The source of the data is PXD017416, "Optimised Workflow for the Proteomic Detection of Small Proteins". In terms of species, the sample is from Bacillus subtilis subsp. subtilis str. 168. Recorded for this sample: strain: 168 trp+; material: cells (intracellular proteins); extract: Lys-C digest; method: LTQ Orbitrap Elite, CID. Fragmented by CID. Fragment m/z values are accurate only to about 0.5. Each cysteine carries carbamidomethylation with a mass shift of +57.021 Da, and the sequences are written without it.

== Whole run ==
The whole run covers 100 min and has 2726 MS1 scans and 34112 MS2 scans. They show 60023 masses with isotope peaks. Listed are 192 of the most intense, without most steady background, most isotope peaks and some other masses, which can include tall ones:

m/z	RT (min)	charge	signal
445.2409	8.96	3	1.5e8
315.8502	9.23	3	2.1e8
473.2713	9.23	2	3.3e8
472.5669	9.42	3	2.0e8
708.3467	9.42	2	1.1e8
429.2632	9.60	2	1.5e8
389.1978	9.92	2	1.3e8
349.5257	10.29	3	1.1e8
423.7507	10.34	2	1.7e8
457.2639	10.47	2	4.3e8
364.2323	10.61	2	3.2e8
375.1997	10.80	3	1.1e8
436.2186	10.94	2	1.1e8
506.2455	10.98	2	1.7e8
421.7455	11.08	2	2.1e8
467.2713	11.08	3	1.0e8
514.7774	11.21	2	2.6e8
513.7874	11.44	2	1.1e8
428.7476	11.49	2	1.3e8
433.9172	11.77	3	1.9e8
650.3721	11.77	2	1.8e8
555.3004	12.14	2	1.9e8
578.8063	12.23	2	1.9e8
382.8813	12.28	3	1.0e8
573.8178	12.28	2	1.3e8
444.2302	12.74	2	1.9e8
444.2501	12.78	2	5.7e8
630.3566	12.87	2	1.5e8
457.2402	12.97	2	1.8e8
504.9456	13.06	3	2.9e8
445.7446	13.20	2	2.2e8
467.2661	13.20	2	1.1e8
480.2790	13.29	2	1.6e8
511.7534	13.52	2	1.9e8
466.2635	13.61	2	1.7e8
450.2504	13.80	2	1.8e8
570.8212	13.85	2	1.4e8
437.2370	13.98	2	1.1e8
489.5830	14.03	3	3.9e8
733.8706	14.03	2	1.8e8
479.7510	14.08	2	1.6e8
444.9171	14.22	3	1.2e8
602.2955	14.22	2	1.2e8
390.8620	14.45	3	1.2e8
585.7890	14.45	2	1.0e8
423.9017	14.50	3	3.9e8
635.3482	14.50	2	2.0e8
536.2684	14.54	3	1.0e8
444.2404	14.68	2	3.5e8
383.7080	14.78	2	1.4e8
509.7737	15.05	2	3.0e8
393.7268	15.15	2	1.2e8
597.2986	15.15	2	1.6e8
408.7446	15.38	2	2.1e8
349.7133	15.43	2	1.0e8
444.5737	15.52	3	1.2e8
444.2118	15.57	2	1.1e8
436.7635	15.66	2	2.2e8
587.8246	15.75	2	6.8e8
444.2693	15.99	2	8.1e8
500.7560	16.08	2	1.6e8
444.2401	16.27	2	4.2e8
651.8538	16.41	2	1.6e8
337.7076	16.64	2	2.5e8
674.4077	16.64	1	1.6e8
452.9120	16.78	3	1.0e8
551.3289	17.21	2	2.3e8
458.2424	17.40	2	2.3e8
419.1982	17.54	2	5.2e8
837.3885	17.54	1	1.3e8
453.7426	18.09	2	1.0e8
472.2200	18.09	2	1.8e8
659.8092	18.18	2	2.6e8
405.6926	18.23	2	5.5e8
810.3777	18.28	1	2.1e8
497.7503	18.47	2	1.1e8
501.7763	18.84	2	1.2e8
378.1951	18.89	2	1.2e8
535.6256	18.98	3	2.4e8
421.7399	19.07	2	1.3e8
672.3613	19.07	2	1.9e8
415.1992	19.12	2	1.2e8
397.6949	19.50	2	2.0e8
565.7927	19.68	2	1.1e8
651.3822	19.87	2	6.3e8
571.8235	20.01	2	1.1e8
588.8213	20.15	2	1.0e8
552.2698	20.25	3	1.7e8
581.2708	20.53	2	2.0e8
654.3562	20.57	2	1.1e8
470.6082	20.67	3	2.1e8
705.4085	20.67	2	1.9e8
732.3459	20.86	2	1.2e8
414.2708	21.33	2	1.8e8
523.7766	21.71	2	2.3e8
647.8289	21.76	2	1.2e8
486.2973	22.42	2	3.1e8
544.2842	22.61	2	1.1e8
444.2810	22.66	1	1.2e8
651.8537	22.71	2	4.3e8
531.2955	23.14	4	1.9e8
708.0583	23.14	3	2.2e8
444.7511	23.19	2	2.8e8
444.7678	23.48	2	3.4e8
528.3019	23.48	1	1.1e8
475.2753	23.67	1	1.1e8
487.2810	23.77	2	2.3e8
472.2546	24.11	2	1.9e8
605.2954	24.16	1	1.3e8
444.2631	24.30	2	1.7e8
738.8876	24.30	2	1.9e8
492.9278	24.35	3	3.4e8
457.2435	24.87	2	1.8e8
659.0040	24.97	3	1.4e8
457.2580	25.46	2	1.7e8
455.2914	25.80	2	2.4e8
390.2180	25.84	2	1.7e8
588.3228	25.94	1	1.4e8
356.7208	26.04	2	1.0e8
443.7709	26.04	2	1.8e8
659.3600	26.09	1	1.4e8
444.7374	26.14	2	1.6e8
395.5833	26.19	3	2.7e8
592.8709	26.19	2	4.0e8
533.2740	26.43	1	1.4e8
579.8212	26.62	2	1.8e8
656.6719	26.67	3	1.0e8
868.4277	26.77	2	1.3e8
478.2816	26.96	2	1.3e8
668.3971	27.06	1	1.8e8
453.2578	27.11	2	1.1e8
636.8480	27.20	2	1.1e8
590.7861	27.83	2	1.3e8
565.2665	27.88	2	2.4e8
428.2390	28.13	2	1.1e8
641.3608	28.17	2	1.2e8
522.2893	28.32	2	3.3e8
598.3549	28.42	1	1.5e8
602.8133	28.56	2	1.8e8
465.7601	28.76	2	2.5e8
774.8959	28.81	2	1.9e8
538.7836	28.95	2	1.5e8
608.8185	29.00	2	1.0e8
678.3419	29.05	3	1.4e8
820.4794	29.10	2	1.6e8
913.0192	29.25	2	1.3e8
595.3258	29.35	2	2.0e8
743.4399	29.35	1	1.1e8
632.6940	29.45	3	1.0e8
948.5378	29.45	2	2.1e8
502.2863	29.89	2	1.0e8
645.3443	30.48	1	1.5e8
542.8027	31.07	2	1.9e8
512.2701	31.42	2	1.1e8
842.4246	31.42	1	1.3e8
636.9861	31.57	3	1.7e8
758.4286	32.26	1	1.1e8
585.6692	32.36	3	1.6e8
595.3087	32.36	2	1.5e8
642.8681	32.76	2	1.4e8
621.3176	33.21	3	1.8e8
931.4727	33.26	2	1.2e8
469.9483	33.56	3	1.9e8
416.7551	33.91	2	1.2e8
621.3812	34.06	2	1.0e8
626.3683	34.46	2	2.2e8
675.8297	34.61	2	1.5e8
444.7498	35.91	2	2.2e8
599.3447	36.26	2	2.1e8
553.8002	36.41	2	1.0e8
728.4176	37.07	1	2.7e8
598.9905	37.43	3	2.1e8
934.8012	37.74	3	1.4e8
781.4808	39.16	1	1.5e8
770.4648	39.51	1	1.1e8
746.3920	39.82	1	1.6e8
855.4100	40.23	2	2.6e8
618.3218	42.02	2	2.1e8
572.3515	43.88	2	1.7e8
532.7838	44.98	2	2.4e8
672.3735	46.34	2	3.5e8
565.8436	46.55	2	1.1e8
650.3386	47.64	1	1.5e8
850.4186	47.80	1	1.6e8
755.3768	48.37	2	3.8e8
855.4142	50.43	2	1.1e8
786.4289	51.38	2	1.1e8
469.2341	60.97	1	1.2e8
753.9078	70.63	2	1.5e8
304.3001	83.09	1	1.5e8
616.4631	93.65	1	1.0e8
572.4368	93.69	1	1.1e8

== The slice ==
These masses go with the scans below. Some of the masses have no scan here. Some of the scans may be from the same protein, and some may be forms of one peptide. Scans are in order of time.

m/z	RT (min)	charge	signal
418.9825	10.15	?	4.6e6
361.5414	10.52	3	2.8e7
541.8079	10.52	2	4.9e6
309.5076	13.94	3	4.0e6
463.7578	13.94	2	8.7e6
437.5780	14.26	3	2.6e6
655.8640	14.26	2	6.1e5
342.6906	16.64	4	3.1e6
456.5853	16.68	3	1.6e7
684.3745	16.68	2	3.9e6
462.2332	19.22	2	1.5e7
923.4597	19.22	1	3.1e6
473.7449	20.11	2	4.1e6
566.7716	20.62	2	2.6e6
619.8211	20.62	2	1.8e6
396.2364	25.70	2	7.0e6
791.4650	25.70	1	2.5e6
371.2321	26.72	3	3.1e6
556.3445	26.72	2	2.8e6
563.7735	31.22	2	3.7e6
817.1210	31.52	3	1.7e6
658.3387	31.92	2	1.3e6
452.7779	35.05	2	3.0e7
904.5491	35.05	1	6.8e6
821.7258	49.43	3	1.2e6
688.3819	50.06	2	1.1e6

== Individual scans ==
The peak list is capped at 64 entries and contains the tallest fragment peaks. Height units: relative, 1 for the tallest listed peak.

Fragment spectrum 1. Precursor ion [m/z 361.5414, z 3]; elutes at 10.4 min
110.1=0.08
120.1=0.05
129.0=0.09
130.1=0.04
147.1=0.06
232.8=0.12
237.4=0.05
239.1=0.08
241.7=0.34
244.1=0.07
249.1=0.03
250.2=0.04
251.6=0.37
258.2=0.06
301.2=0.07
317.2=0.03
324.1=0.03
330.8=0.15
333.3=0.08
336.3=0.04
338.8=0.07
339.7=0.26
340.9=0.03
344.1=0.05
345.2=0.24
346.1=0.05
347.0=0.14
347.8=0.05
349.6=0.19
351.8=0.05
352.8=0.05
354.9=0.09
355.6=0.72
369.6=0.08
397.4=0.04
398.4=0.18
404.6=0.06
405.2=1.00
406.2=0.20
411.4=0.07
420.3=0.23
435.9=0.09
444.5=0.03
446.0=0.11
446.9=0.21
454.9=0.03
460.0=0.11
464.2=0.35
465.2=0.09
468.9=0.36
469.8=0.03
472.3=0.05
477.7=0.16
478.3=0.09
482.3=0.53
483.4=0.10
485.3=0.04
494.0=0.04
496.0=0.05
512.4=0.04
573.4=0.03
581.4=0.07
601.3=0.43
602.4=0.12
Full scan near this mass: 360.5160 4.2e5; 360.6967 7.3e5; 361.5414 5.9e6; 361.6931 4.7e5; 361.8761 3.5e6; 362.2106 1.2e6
Putative peptide: RTFPVHTPK, very high, 99%
Protein: Large ribosomal subunit protein bL19 (rplS, O31742)
Ions assigned:
  110.1 immonium H
  120.1 immonium F
  129.0 a1 or y1-H2O
  147.1 y1
  241.7 y4 2+
  244.1 y2
  251.6 b4 2+
  258.2 b2
  339.7 y6 2+
  345.2 y3
  355.6 precursor-H2O 3+
  369.6 b6 2+
  405.2 b3
  406.2 b3 13C
  420.3 b7 2+
  460.0 b8-H2O 2+
  464.2 y8 2+
  468.9 b8 2+
  482.3 y4
  483.4 y4 13C
  581.4 y5
  601.3 b5
  602.4 b5 13C

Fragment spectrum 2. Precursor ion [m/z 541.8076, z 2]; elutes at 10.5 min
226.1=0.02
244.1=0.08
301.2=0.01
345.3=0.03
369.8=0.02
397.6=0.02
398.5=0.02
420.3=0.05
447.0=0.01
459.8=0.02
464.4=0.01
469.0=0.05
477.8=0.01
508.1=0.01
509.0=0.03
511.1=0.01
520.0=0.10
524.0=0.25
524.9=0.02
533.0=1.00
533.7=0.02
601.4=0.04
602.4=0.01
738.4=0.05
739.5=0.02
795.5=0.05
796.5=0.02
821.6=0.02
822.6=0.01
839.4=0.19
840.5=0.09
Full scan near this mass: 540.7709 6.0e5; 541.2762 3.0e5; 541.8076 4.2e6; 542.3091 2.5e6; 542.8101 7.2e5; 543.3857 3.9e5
Same neutral mass as scan 1, at another charge and at about the same time. Shared peaks include scan 1's b5, b7 2+, y2 and y3.
Putative peptide: RTFPVHTPK, high, 95%
Protein: Large ribosomal subunit protein bL19 (rplS, O31742)
Ions assigned:
  226.1 y2-H2O
  244.1 y2
  345.3 y3
  420.3 b7 2+
  533.0 precursor-H2O 2+
  601.4 b5
  602.4 b5 13C
  738.4 b6
  739.5 b6 13C
  821.6 b7-H2O
  822.6 b7-H2O 13C
  839.4 b7
  840.5 b7 13C

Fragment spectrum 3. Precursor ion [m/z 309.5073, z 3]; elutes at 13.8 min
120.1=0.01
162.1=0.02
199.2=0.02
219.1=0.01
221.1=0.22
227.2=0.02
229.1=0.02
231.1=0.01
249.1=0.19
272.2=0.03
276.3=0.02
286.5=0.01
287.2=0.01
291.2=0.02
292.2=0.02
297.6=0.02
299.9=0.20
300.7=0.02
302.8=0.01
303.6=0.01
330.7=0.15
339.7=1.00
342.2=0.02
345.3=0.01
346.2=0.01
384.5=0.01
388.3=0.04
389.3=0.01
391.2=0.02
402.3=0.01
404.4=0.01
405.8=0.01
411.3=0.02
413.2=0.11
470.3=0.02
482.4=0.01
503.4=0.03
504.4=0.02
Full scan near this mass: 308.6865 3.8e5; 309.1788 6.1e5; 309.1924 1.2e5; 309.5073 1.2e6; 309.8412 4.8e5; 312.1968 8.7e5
Putative peptide: TFPVHTPK, very high, 99%
Protein: Large ribosomal subunit protein bL19 (rplS, O31742)
Ions assigned:
  221.1 a2
  249.1 b2
  291.2 y5 2+
  330.7 y6-H2O 2+
  339.7 y6 2+
  413.2 y7 2+

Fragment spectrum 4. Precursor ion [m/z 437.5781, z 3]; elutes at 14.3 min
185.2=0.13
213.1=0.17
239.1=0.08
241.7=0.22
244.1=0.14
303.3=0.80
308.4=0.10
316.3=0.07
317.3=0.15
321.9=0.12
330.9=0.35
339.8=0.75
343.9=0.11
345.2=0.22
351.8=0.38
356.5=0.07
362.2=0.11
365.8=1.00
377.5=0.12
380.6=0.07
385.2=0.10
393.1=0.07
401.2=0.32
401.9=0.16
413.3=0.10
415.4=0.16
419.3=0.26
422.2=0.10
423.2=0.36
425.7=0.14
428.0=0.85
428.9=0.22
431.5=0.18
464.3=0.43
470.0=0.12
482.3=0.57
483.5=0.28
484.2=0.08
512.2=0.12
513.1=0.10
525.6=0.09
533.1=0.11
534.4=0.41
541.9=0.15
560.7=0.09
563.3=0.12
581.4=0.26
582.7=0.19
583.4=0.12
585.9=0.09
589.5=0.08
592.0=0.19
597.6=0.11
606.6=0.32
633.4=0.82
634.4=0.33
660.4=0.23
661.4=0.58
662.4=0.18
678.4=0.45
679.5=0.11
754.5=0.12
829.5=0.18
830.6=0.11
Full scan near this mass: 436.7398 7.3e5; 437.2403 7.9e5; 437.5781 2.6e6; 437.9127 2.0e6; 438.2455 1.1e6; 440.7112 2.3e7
Against scan 1, the neutral mass is about 228.11 Da heavier. Shared peaks include that scan's y3, y4, y4 2+, y5 and y6 2+. Shifted by that mass, divided by the ion's charge: scan 1's b3 to 633.4 (b5 here), b4 2+ to 365.8 (b6 2+ here), b5 to 829.5 (b7 here), b7 2+ to 534.4 (b9 2+ here).
Putative peptide: VERTFPVHTPK, very high, 99%
Protein: Large ribosomal subunit protein bL19 (rplS, O31742)
Ions assigned:
  241.7 y4 2+
  244.1 y2 or b4 2+
  317.3 b5 2+
  339.8 y6 2+
  345.2 y3
  365.8 b6 2+
  385.2 b3
  413.3 y7 2+
  415.4 b7 2+
  482.3 y4
  534.4 b9 2+
  541.9 y9 2+
  581.4 y5
  606.6 y10 2+
  633.4 b5
  634.4 b5 13C
  678.4 y6
  679.5 y6 13C
  829.5 b7
  830.6 b7 13C

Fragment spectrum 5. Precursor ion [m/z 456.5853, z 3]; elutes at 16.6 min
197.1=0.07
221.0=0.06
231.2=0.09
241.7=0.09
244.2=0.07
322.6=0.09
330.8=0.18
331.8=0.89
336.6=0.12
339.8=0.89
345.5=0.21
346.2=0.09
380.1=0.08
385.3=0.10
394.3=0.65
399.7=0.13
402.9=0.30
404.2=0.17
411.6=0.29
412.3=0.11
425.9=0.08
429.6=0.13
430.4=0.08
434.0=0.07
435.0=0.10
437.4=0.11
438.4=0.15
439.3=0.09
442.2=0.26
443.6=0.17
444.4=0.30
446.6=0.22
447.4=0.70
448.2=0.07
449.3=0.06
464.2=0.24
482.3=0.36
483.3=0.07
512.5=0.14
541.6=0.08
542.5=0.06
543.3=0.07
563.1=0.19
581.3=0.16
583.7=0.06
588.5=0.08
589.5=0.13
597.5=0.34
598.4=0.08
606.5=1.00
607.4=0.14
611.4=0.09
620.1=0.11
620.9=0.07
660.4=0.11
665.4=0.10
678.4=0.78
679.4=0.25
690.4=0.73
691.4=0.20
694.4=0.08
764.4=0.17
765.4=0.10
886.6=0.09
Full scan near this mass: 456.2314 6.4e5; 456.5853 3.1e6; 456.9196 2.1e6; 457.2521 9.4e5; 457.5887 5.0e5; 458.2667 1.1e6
Compared with scan 4, this peptide measures about 57.02 Da heavier. The peaks in common include scan 4's y4, y4 2+, y5, y6, y6 2+ and y10 2+. Shifted by that mass, divided by the ion's charge: scan 4's b3 to 442.2 (b4 here), b5 to 690.4 (b6 here), b6 2+ to 394.3 (b7 2+ here), b7 to 886.6 (b8 here), b9 2+ to 563.1 (b10 2+ here).
Putative peptide: GVERTFPVHTPK, very high, 99%
Protein: Large ribosomal subunit protein bL19 (rplS, O31742)
Ions assigned:
  241.7 y4 2+
  244.2 y2
  339.8 y6 2+
  385.3 b7-H2O 2+
  394.3 b7 2+
  442.2 b4
  464.2 y8 2+ or y4-H2O
  482.3 y4
  483.3 y4 13C
  512.5 b9 2+
  543.3 b5
  563.1 b10 2+
  581.3 y5
  597.5 y10-H2O 2+
  606.5 y10 2+
  611.4 b11 2+
  660.4 y6-H2O
  678.4 y6
  679.4 y6 13C
  690.4 b6
  691.4 b6 13C
  886.6 b8

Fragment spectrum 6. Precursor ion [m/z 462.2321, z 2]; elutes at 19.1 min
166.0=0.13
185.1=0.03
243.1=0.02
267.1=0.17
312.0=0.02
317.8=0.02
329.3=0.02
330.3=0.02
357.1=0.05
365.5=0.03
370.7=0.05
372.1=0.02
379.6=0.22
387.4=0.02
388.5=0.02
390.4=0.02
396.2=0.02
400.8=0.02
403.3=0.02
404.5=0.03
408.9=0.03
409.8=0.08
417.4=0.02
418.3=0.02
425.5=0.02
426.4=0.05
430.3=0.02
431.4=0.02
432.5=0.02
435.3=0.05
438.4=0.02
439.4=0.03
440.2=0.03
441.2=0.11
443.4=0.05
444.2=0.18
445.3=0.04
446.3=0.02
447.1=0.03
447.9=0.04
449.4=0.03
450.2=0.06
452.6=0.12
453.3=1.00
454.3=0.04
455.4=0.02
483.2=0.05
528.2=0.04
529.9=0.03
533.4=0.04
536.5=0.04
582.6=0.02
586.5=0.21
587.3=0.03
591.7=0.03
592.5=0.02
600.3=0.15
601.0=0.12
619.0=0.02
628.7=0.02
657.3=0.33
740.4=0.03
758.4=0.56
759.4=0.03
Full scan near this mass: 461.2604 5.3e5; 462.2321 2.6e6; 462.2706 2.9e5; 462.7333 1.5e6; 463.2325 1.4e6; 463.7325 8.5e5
Putative peptide: RGGGISETF, high, 95%
Protein: Large ribosomal subunit protein bL19 (rplS, O31742)
Ions assigned:
  166.0 y1
  243.1 a3
  267.1 y2
  379.6 b8 2+
  441.2 b5
  453.3 precursor-H2O 2+
  483.2 y4
  528.2 b6
  657.3 b7
  740.4 b8-H2O
  758.4 b8
  759.4 b8 13C

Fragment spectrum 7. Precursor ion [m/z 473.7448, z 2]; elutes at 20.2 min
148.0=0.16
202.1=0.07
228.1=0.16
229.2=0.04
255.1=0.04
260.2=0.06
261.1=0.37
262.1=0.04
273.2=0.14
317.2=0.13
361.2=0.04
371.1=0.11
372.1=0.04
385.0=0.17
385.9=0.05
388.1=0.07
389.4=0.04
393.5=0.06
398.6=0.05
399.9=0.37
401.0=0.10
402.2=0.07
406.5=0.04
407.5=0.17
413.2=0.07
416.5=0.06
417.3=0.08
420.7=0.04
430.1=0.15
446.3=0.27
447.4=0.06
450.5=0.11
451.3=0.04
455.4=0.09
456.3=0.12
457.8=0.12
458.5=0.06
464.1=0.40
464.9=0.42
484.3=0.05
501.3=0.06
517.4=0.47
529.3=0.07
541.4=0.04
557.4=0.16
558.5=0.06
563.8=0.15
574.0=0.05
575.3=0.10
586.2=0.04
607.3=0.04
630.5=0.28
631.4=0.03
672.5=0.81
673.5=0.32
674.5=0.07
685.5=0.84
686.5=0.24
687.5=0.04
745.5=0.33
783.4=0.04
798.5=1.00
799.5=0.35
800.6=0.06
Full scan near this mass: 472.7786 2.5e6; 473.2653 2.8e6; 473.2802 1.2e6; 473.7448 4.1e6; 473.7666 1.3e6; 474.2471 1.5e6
Putative peptide: SNDLAGEIK, very high, 99%
Protein: ESX secretion system protein YueB (yueB, O32101)
Ions assigned:
  202.1 b2
  260.2 y2
  317.2 b3
  389.4 y3
  413.2 b4-NH3
  430.1 b4 or y8 2+
  446.3 y4
  447.4 y4 13C
  464.9 precursor-H2O 2+
  484.3 b5-NH3
  501.3 b5
  517.4 y5
  630.5 y6
  631.4 y6 13C
  745.5 y7
  783.4 b8-NH3

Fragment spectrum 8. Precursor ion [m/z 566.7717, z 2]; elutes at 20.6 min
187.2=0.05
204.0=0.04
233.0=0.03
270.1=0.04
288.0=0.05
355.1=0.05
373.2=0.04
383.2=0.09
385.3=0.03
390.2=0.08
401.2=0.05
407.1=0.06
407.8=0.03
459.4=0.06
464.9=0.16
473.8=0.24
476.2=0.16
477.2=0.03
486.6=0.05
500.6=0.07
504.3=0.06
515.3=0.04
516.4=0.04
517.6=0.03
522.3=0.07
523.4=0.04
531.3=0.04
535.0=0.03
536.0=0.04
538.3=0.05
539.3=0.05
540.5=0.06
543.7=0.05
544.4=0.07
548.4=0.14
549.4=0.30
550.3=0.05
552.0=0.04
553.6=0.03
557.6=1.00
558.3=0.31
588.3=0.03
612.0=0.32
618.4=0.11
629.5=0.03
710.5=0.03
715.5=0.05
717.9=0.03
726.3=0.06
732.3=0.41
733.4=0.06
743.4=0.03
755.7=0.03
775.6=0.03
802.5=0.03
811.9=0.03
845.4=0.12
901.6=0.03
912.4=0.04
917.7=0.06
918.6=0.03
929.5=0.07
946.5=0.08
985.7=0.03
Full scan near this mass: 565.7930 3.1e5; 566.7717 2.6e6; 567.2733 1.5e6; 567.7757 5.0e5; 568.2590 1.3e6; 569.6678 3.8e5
Putative peptide: ADTLNNNWGK, very high, 99%
Protein: ESX secretion system protein YueB (yueB, O32101)
Ions assigned:
  270.1 b3-H2O
  383.2 b4-H2O
  390.2 y3
  401.2 b4
  464.9 y8-H2O 2+
  473.8 y8 2+
  504.3 y4
  515.3 b5
  531.3 y9 2+
  557.6 precursor-H2O 2+
  618.4 y5
  629.5 b6
  726.3 b7-NH3
  732.3 y6
  733.4 y6 13C
  743.4 b7
  845.4 y7
  912.4 b8-NH3
  946.5 y8

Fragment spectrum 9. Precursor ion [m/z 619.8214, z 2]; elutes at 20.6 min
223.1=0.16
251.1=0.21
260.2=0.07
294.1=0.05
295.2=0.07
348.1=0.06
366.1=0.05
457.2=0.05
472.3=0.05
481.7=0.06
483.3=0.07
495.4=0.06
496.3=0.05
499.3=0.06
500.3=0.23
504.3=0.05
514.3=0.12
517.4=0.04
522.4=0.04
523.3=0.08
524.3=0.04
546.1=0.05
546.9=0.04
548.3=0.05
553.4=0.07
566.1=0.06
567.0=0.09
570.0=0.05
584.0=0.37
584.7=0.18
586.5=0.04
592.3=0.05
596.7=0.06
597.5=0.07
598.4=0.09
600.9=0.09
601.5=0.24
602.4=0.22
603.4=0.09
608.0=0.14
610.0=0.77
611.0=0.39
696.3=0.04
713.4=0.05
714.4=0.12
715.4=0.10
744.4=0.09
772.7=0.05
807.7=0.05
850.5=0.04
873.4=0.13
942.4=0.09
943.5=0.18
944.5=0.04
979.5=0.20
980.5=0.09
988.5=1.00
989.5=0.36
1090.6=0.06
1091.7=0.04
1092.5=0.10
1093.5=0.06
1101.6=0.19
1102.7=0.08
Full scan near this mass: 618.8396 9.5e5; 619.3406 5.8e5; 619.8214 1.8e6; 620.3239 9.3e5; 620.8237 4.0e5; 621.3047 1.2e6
Putative peptide: HIDELNQEIK, very high, 99%
Protein: ESX secretion system protein YueB (yueB, O32101)
Ions assigned:
  223.1 a2
  251.1 b2
  260.2 y2
  348.1 b3-H2O
  366.1 b3
  495.4 b4
  499.3 y4-H2O
  500.3 y4-NH3
  517.4 y4
  744.4 y6
  850.5 b7
  873.4 y7
  979.5 b8
  980.5 b8 13C
  988.5 y8
  989.5 y8 13C
  1092.5 b9
  1093.5 b9 13C
  1101.6 y9
  1102.7 y9 13C

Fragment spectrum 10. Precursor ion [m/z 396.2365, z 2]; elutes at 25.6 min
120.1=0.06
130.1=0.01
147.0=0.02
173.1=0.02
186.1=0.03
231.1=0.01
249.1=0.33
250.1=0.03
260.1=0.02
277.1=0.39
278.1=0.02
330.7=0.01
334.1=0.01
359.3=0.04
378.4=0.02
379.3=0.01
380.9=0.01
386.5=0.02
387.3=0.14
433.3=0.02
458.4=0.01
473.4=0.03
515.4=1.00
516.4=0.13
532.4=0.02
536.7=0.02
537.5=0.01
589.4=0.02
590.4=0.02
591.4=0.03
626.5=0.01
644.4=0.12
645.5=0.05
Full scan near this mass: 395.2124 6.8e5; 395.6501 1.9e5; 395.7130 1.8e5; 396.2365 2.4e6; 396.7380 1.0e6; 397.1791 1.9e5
Putative peptide: FEGVVIK, very high, 99%
Protein: Large ribosomal subunit protein bL19 (rplS, O31742)
Ions assigned:
  249.1 a2
  277.1 b2
  359.3 y3
  387.3 precursor-H2O 2+
  515.4 y5
  516.4 y5 13C
  644.4 y6

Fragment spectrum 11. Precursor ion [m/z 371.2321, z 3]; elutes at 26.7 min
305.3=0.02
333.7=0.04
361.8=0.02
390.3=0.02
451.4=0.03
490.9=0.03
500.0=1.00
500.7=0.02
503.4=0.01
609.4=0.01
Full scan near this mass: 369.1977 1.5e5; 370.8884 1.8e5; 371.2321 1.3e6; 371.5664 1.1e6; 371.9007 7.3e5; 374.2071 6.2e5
Putative peptide: IPRIELSGVK, high, 90%
Protein: Polyketide biosynthesis acyl-carrier-protein AcpK (acpK, Q7PC63)
Ions assigned:
  333.7 y9 3+
  451.4 y8 2+
  490.9 y9-H2O 2+
  500.0 y9 2+
  503.4 y5
  609.4 b5

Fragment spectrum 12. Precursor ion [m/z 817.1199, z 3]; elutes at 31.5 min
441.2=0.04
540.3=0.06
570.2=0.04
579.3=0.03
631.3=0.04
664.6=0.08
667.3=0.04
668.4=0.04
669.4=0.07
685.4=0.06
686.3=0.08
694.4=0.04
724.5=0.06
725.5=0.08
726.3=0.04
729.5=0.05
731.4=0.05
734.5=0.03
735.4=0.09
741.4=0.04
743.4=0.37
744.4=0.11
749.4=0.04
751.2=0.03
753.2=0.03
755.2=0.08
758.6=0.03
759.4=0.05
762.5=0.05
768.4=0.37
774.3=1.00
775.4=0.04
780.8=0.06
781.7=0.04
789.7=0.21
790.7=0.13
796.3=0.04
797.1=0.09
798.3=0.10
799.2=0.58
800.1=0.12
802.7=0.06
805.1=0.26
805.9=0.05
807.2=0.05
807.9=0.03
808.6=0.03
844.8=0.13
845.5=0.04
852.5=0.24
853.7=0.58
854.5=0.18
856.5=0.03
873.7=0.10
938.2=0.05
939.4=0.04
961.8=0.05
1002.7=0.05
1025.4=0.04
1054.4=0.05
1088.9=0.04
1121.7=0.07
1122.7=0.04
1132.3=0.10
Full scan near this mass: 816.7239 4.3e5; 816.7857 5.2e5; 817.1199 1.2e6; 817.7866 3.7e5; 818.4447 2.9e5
Putative peptide: EQLRTDLPAFRPGDTLRVHVK isolated at M+1, high, 90%
Protein: Large ribosomal subunit protein bL19 (rplS, O31742)
Ions assigned:
  735.4 b19 3+
  741.4 b13 2+
  743.4 b6
  744.4 b6 13C
  768.4 b20 3+
  797.1 y14 2+
  799.2 b14 2+
  852.5 y7
  853.7 y15 2+
  856.5 b7
  1121.7 y10
  1122.7 y10 13C

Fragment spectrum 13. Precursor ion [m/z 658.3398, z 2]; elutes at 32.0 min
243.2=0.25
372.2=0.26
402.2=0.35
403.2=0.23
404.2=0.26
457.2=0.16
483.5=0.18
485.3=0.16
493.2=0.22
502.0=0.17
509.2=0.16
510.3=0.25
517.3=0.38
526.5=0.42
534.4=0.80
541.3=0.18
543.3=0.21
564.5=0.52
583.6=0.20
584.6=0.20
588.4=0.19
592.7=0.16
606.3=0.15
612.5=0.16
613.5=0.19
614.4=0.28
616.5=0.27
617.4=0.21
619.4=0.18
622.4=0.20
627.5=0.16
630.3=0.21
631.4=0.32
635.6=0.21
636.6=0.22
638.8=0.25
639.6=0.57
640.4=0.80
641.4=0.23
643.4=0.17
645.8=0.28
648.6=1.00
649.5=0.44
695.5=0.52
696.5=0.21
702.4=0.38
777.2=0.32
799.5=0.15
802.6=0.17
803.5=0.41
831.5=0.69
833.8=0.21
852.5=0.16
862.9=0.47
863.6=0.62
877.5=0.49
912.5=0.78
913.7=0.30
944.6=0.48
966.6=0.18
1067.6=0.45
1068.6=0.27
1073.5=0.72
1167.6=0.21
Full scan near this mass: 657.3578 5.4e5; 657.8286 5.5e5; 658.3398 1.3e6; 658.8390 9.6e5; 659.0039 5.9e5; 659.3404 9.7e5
Putative peptide: LEEIENALQEK, very high, 99%
Protein: ESX secretion system protein YueB (yueB, O32101)
Ions assigned:
  243.2 b2
  372.2 b3
  404.2 y3
  457.2 a4
  485.3 b4
  517.3 y4
  588.4 y5
  614.4 b5
  702.4 y6
  799.5 b7
  831.5 y7
  912.5 b8
  913.7 b8 13C
  944.6 y8
  1073.5 y9

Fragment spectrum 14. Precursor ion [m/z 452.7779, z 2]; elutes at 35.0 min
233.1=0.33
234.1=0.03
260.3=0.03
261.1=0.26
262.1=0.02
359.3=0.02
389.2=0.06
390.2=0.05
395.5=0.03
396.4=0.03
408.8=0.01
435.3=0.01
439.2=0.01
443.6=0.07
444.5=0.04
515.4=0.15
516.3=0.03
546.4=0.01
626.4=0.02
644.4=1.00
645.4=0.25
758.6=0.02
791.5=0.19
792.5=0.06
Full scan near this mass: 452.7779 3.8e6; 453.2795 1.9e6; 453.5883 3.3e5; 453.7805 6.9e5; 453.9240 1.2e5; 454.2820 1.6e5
Relative to scan 10, this peptide measures about 113.08 Da heavier. The peaks in common include scan 10's y3, y5 and y6. Shifted by that mass: scan 10's b2 to 390.2 (b3 here).
Putative peptide: IFEGVVIK, very high, 99%
Protein: Large ribosomal subunit protein bL19 (rplS, O31742)
Ions assigned:
  233.1 a2
  260.3 y2
  261.1 b2
  359.3 y3
  390.2 b3
  515.4 y5
  516.3 y5 13C
  546.4 b5
  626.4 y6-H2O
  644.4 y6
  645.4 b6
  758.6 b7
  791.5 y7
  792.5 y7 13C

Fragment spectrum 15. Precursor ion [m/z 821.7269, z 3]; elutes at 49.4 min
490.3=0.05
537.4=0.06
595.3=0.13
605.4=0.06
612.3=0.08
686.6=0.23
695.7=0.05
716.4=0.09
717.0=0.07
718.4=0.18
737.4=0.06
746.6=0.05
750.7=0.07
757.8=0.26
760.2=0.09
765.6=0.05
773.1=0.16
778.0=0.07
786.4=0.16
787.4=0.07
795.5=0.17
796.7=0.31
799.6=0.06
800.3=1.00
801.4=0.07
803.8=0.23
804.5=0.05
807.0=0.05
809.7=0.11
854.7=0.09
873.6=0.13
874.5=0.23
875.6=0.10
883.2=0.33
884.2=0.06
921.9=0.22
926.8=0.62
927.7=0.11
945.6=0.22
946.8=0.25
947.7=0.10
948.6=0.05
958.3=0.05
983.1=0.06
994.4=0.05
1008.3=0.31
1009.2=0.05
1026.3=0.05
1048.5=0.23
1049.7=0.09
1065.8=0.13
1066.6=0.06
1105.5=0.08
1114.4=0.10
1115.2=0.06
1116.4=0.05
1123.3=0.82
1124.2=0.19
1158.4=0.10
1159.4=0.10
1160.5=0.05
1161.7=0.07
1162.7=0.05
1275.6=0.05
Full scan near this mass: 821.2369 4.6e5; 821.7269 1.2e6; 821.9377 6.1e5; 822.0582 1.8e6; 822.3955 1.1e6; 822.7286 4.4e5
Putative peptide: FADDYSGYIRDSQAGVLDELTK, very high, 99%
Protein: ESX secretion system protein YueB (yueB, O32101)
Ions assigned:
  490.3 y4
  537.4 y10 2+
  605.4 y5
  612.3 b5
  695.7 b12 2+
  716.4 y13 2+
  718.4 y6
  760.2 b13 2+
  773.1 y14 2+ or y21 3+
  786.4 b14-H2O 2+
  795.5 b14 2+
  854.7 y15 2+
  873.6 b16 2+
  874.5 y8
  875.6 y8 13C
  883.2 y16 2+
  926.8 y17 2+
  945.6 y9
  1008.3 y18 2+
  1065.8 y19 2+
  1123.3 y20 2+
  1159.4 b21 2+
  1275.6 y12

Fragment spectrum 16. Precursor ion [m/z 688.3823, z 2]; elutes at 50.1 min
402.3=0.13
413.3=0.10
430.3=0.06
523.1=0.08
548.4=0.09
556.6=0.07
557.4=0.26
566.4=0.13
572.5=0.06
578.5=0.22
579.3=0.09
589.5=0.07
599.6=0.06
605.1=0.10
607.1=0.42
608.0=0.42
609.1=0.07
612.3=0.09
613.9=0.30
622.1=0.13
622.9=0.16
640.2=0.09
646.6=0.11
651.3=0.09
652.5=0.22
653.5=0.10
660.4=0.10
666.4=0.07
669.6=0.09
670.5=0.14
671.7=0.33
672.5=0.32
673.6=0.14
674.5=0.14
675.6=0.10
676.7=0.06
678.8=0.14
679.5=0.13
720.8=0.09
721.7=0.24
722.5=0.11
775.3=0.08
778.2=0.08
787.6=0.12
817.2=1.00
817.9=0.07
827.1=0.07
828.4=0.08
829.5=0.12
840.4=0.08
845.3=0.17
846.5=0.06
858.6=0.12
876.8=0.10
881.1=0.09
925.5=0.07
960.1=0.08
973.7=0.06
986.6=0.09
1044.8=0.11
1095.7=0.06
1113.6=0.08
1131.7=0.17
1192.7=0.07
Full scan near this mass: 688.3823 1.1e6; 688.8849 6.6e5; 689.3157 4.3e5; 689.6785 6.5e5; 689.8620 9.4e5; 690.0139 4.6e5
Putative peptide: EFLQAIDRASLL, very high, 99%
Protein: Beta sliding clamp (dnaN, P05649)
Ions assigned:
  572.5 b5-NH3
  589.5 b5
  787.6 y7
  817.2 b7
  858.6 y8
  973.7 b8
  986.6 y9
  1044.8 b9
  1113.6 b10-H2O
  1131.7 b10

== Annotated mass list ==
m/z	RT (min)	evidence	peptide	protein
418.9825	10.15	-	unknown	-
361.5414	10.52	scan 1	RTFPVHTPK	rplS
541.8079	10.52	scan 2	RTFPVHTPK	rplS
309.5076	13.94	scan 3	TFPVHTPK	rplS
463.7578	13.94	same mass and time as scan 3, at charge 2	TFPVHTPK	rplS
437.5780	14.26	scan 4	VERTFPVHTPK	rplS
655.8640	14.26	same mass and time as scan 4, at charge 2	VERTFPVHTPK	rplS
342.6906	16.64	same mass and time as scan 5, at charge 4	GVERTFPVHTPK	rplS
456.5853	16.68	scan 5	GVERTFPVHTPK	rplS
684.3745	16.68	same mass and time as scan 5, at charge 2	GVERTFPVHTPK	rplS
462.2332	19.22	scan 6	RGGGISETF	rplS
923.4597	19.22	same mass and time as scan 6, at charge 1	RGGGISETF	rplS
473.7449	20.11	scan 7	SNDLAGEIK	yueB
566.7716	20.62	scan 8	ADTLNNNWGK	yueB
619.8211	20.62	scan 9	HIDELNQEIK	yueB
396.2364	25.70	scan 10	FEGVVIK	rplS
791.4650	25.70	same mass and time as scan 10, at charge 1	FEGVVIK	rplS
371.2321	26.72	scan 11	IPRIELSGVK	acpK
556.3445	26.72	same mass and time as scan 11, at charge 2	IPRIELSGVK	acpK
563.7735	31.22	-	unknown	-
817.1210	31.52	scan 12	EQLRTDLPAFRPGDTLRVHVK isolated at M+1	rplS
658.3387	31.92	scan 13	LEEIENALQEK	yueB
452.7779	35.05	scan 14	IFEGVVIK	rplS
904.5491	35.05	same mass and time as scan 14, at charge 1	IFEGVVIK	rplS
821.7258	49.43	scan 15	FADDYSGYIRDSQAGVLDELTK	yueB
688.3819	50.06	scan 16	EFLQAIDRASLL	dnaN

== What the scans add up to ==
- Scans 1, 2, 3, 4, 5, 6, 10, 12 and 14: 8 peptides of Large ribosomal subunit protein bL19 (rplS, O31742). These scans cover residues 11-31, 42-49, 51-59 and 69-80 of its 115 residues.
- Scans 7, 8, 9, 13 and 15: 5 peptides of ESX secretion system protein YueB (yueB, O32101). These scans cover residues 201-209, 566-576, 587-596, 745-766 and 845-854 of its 1076 residues.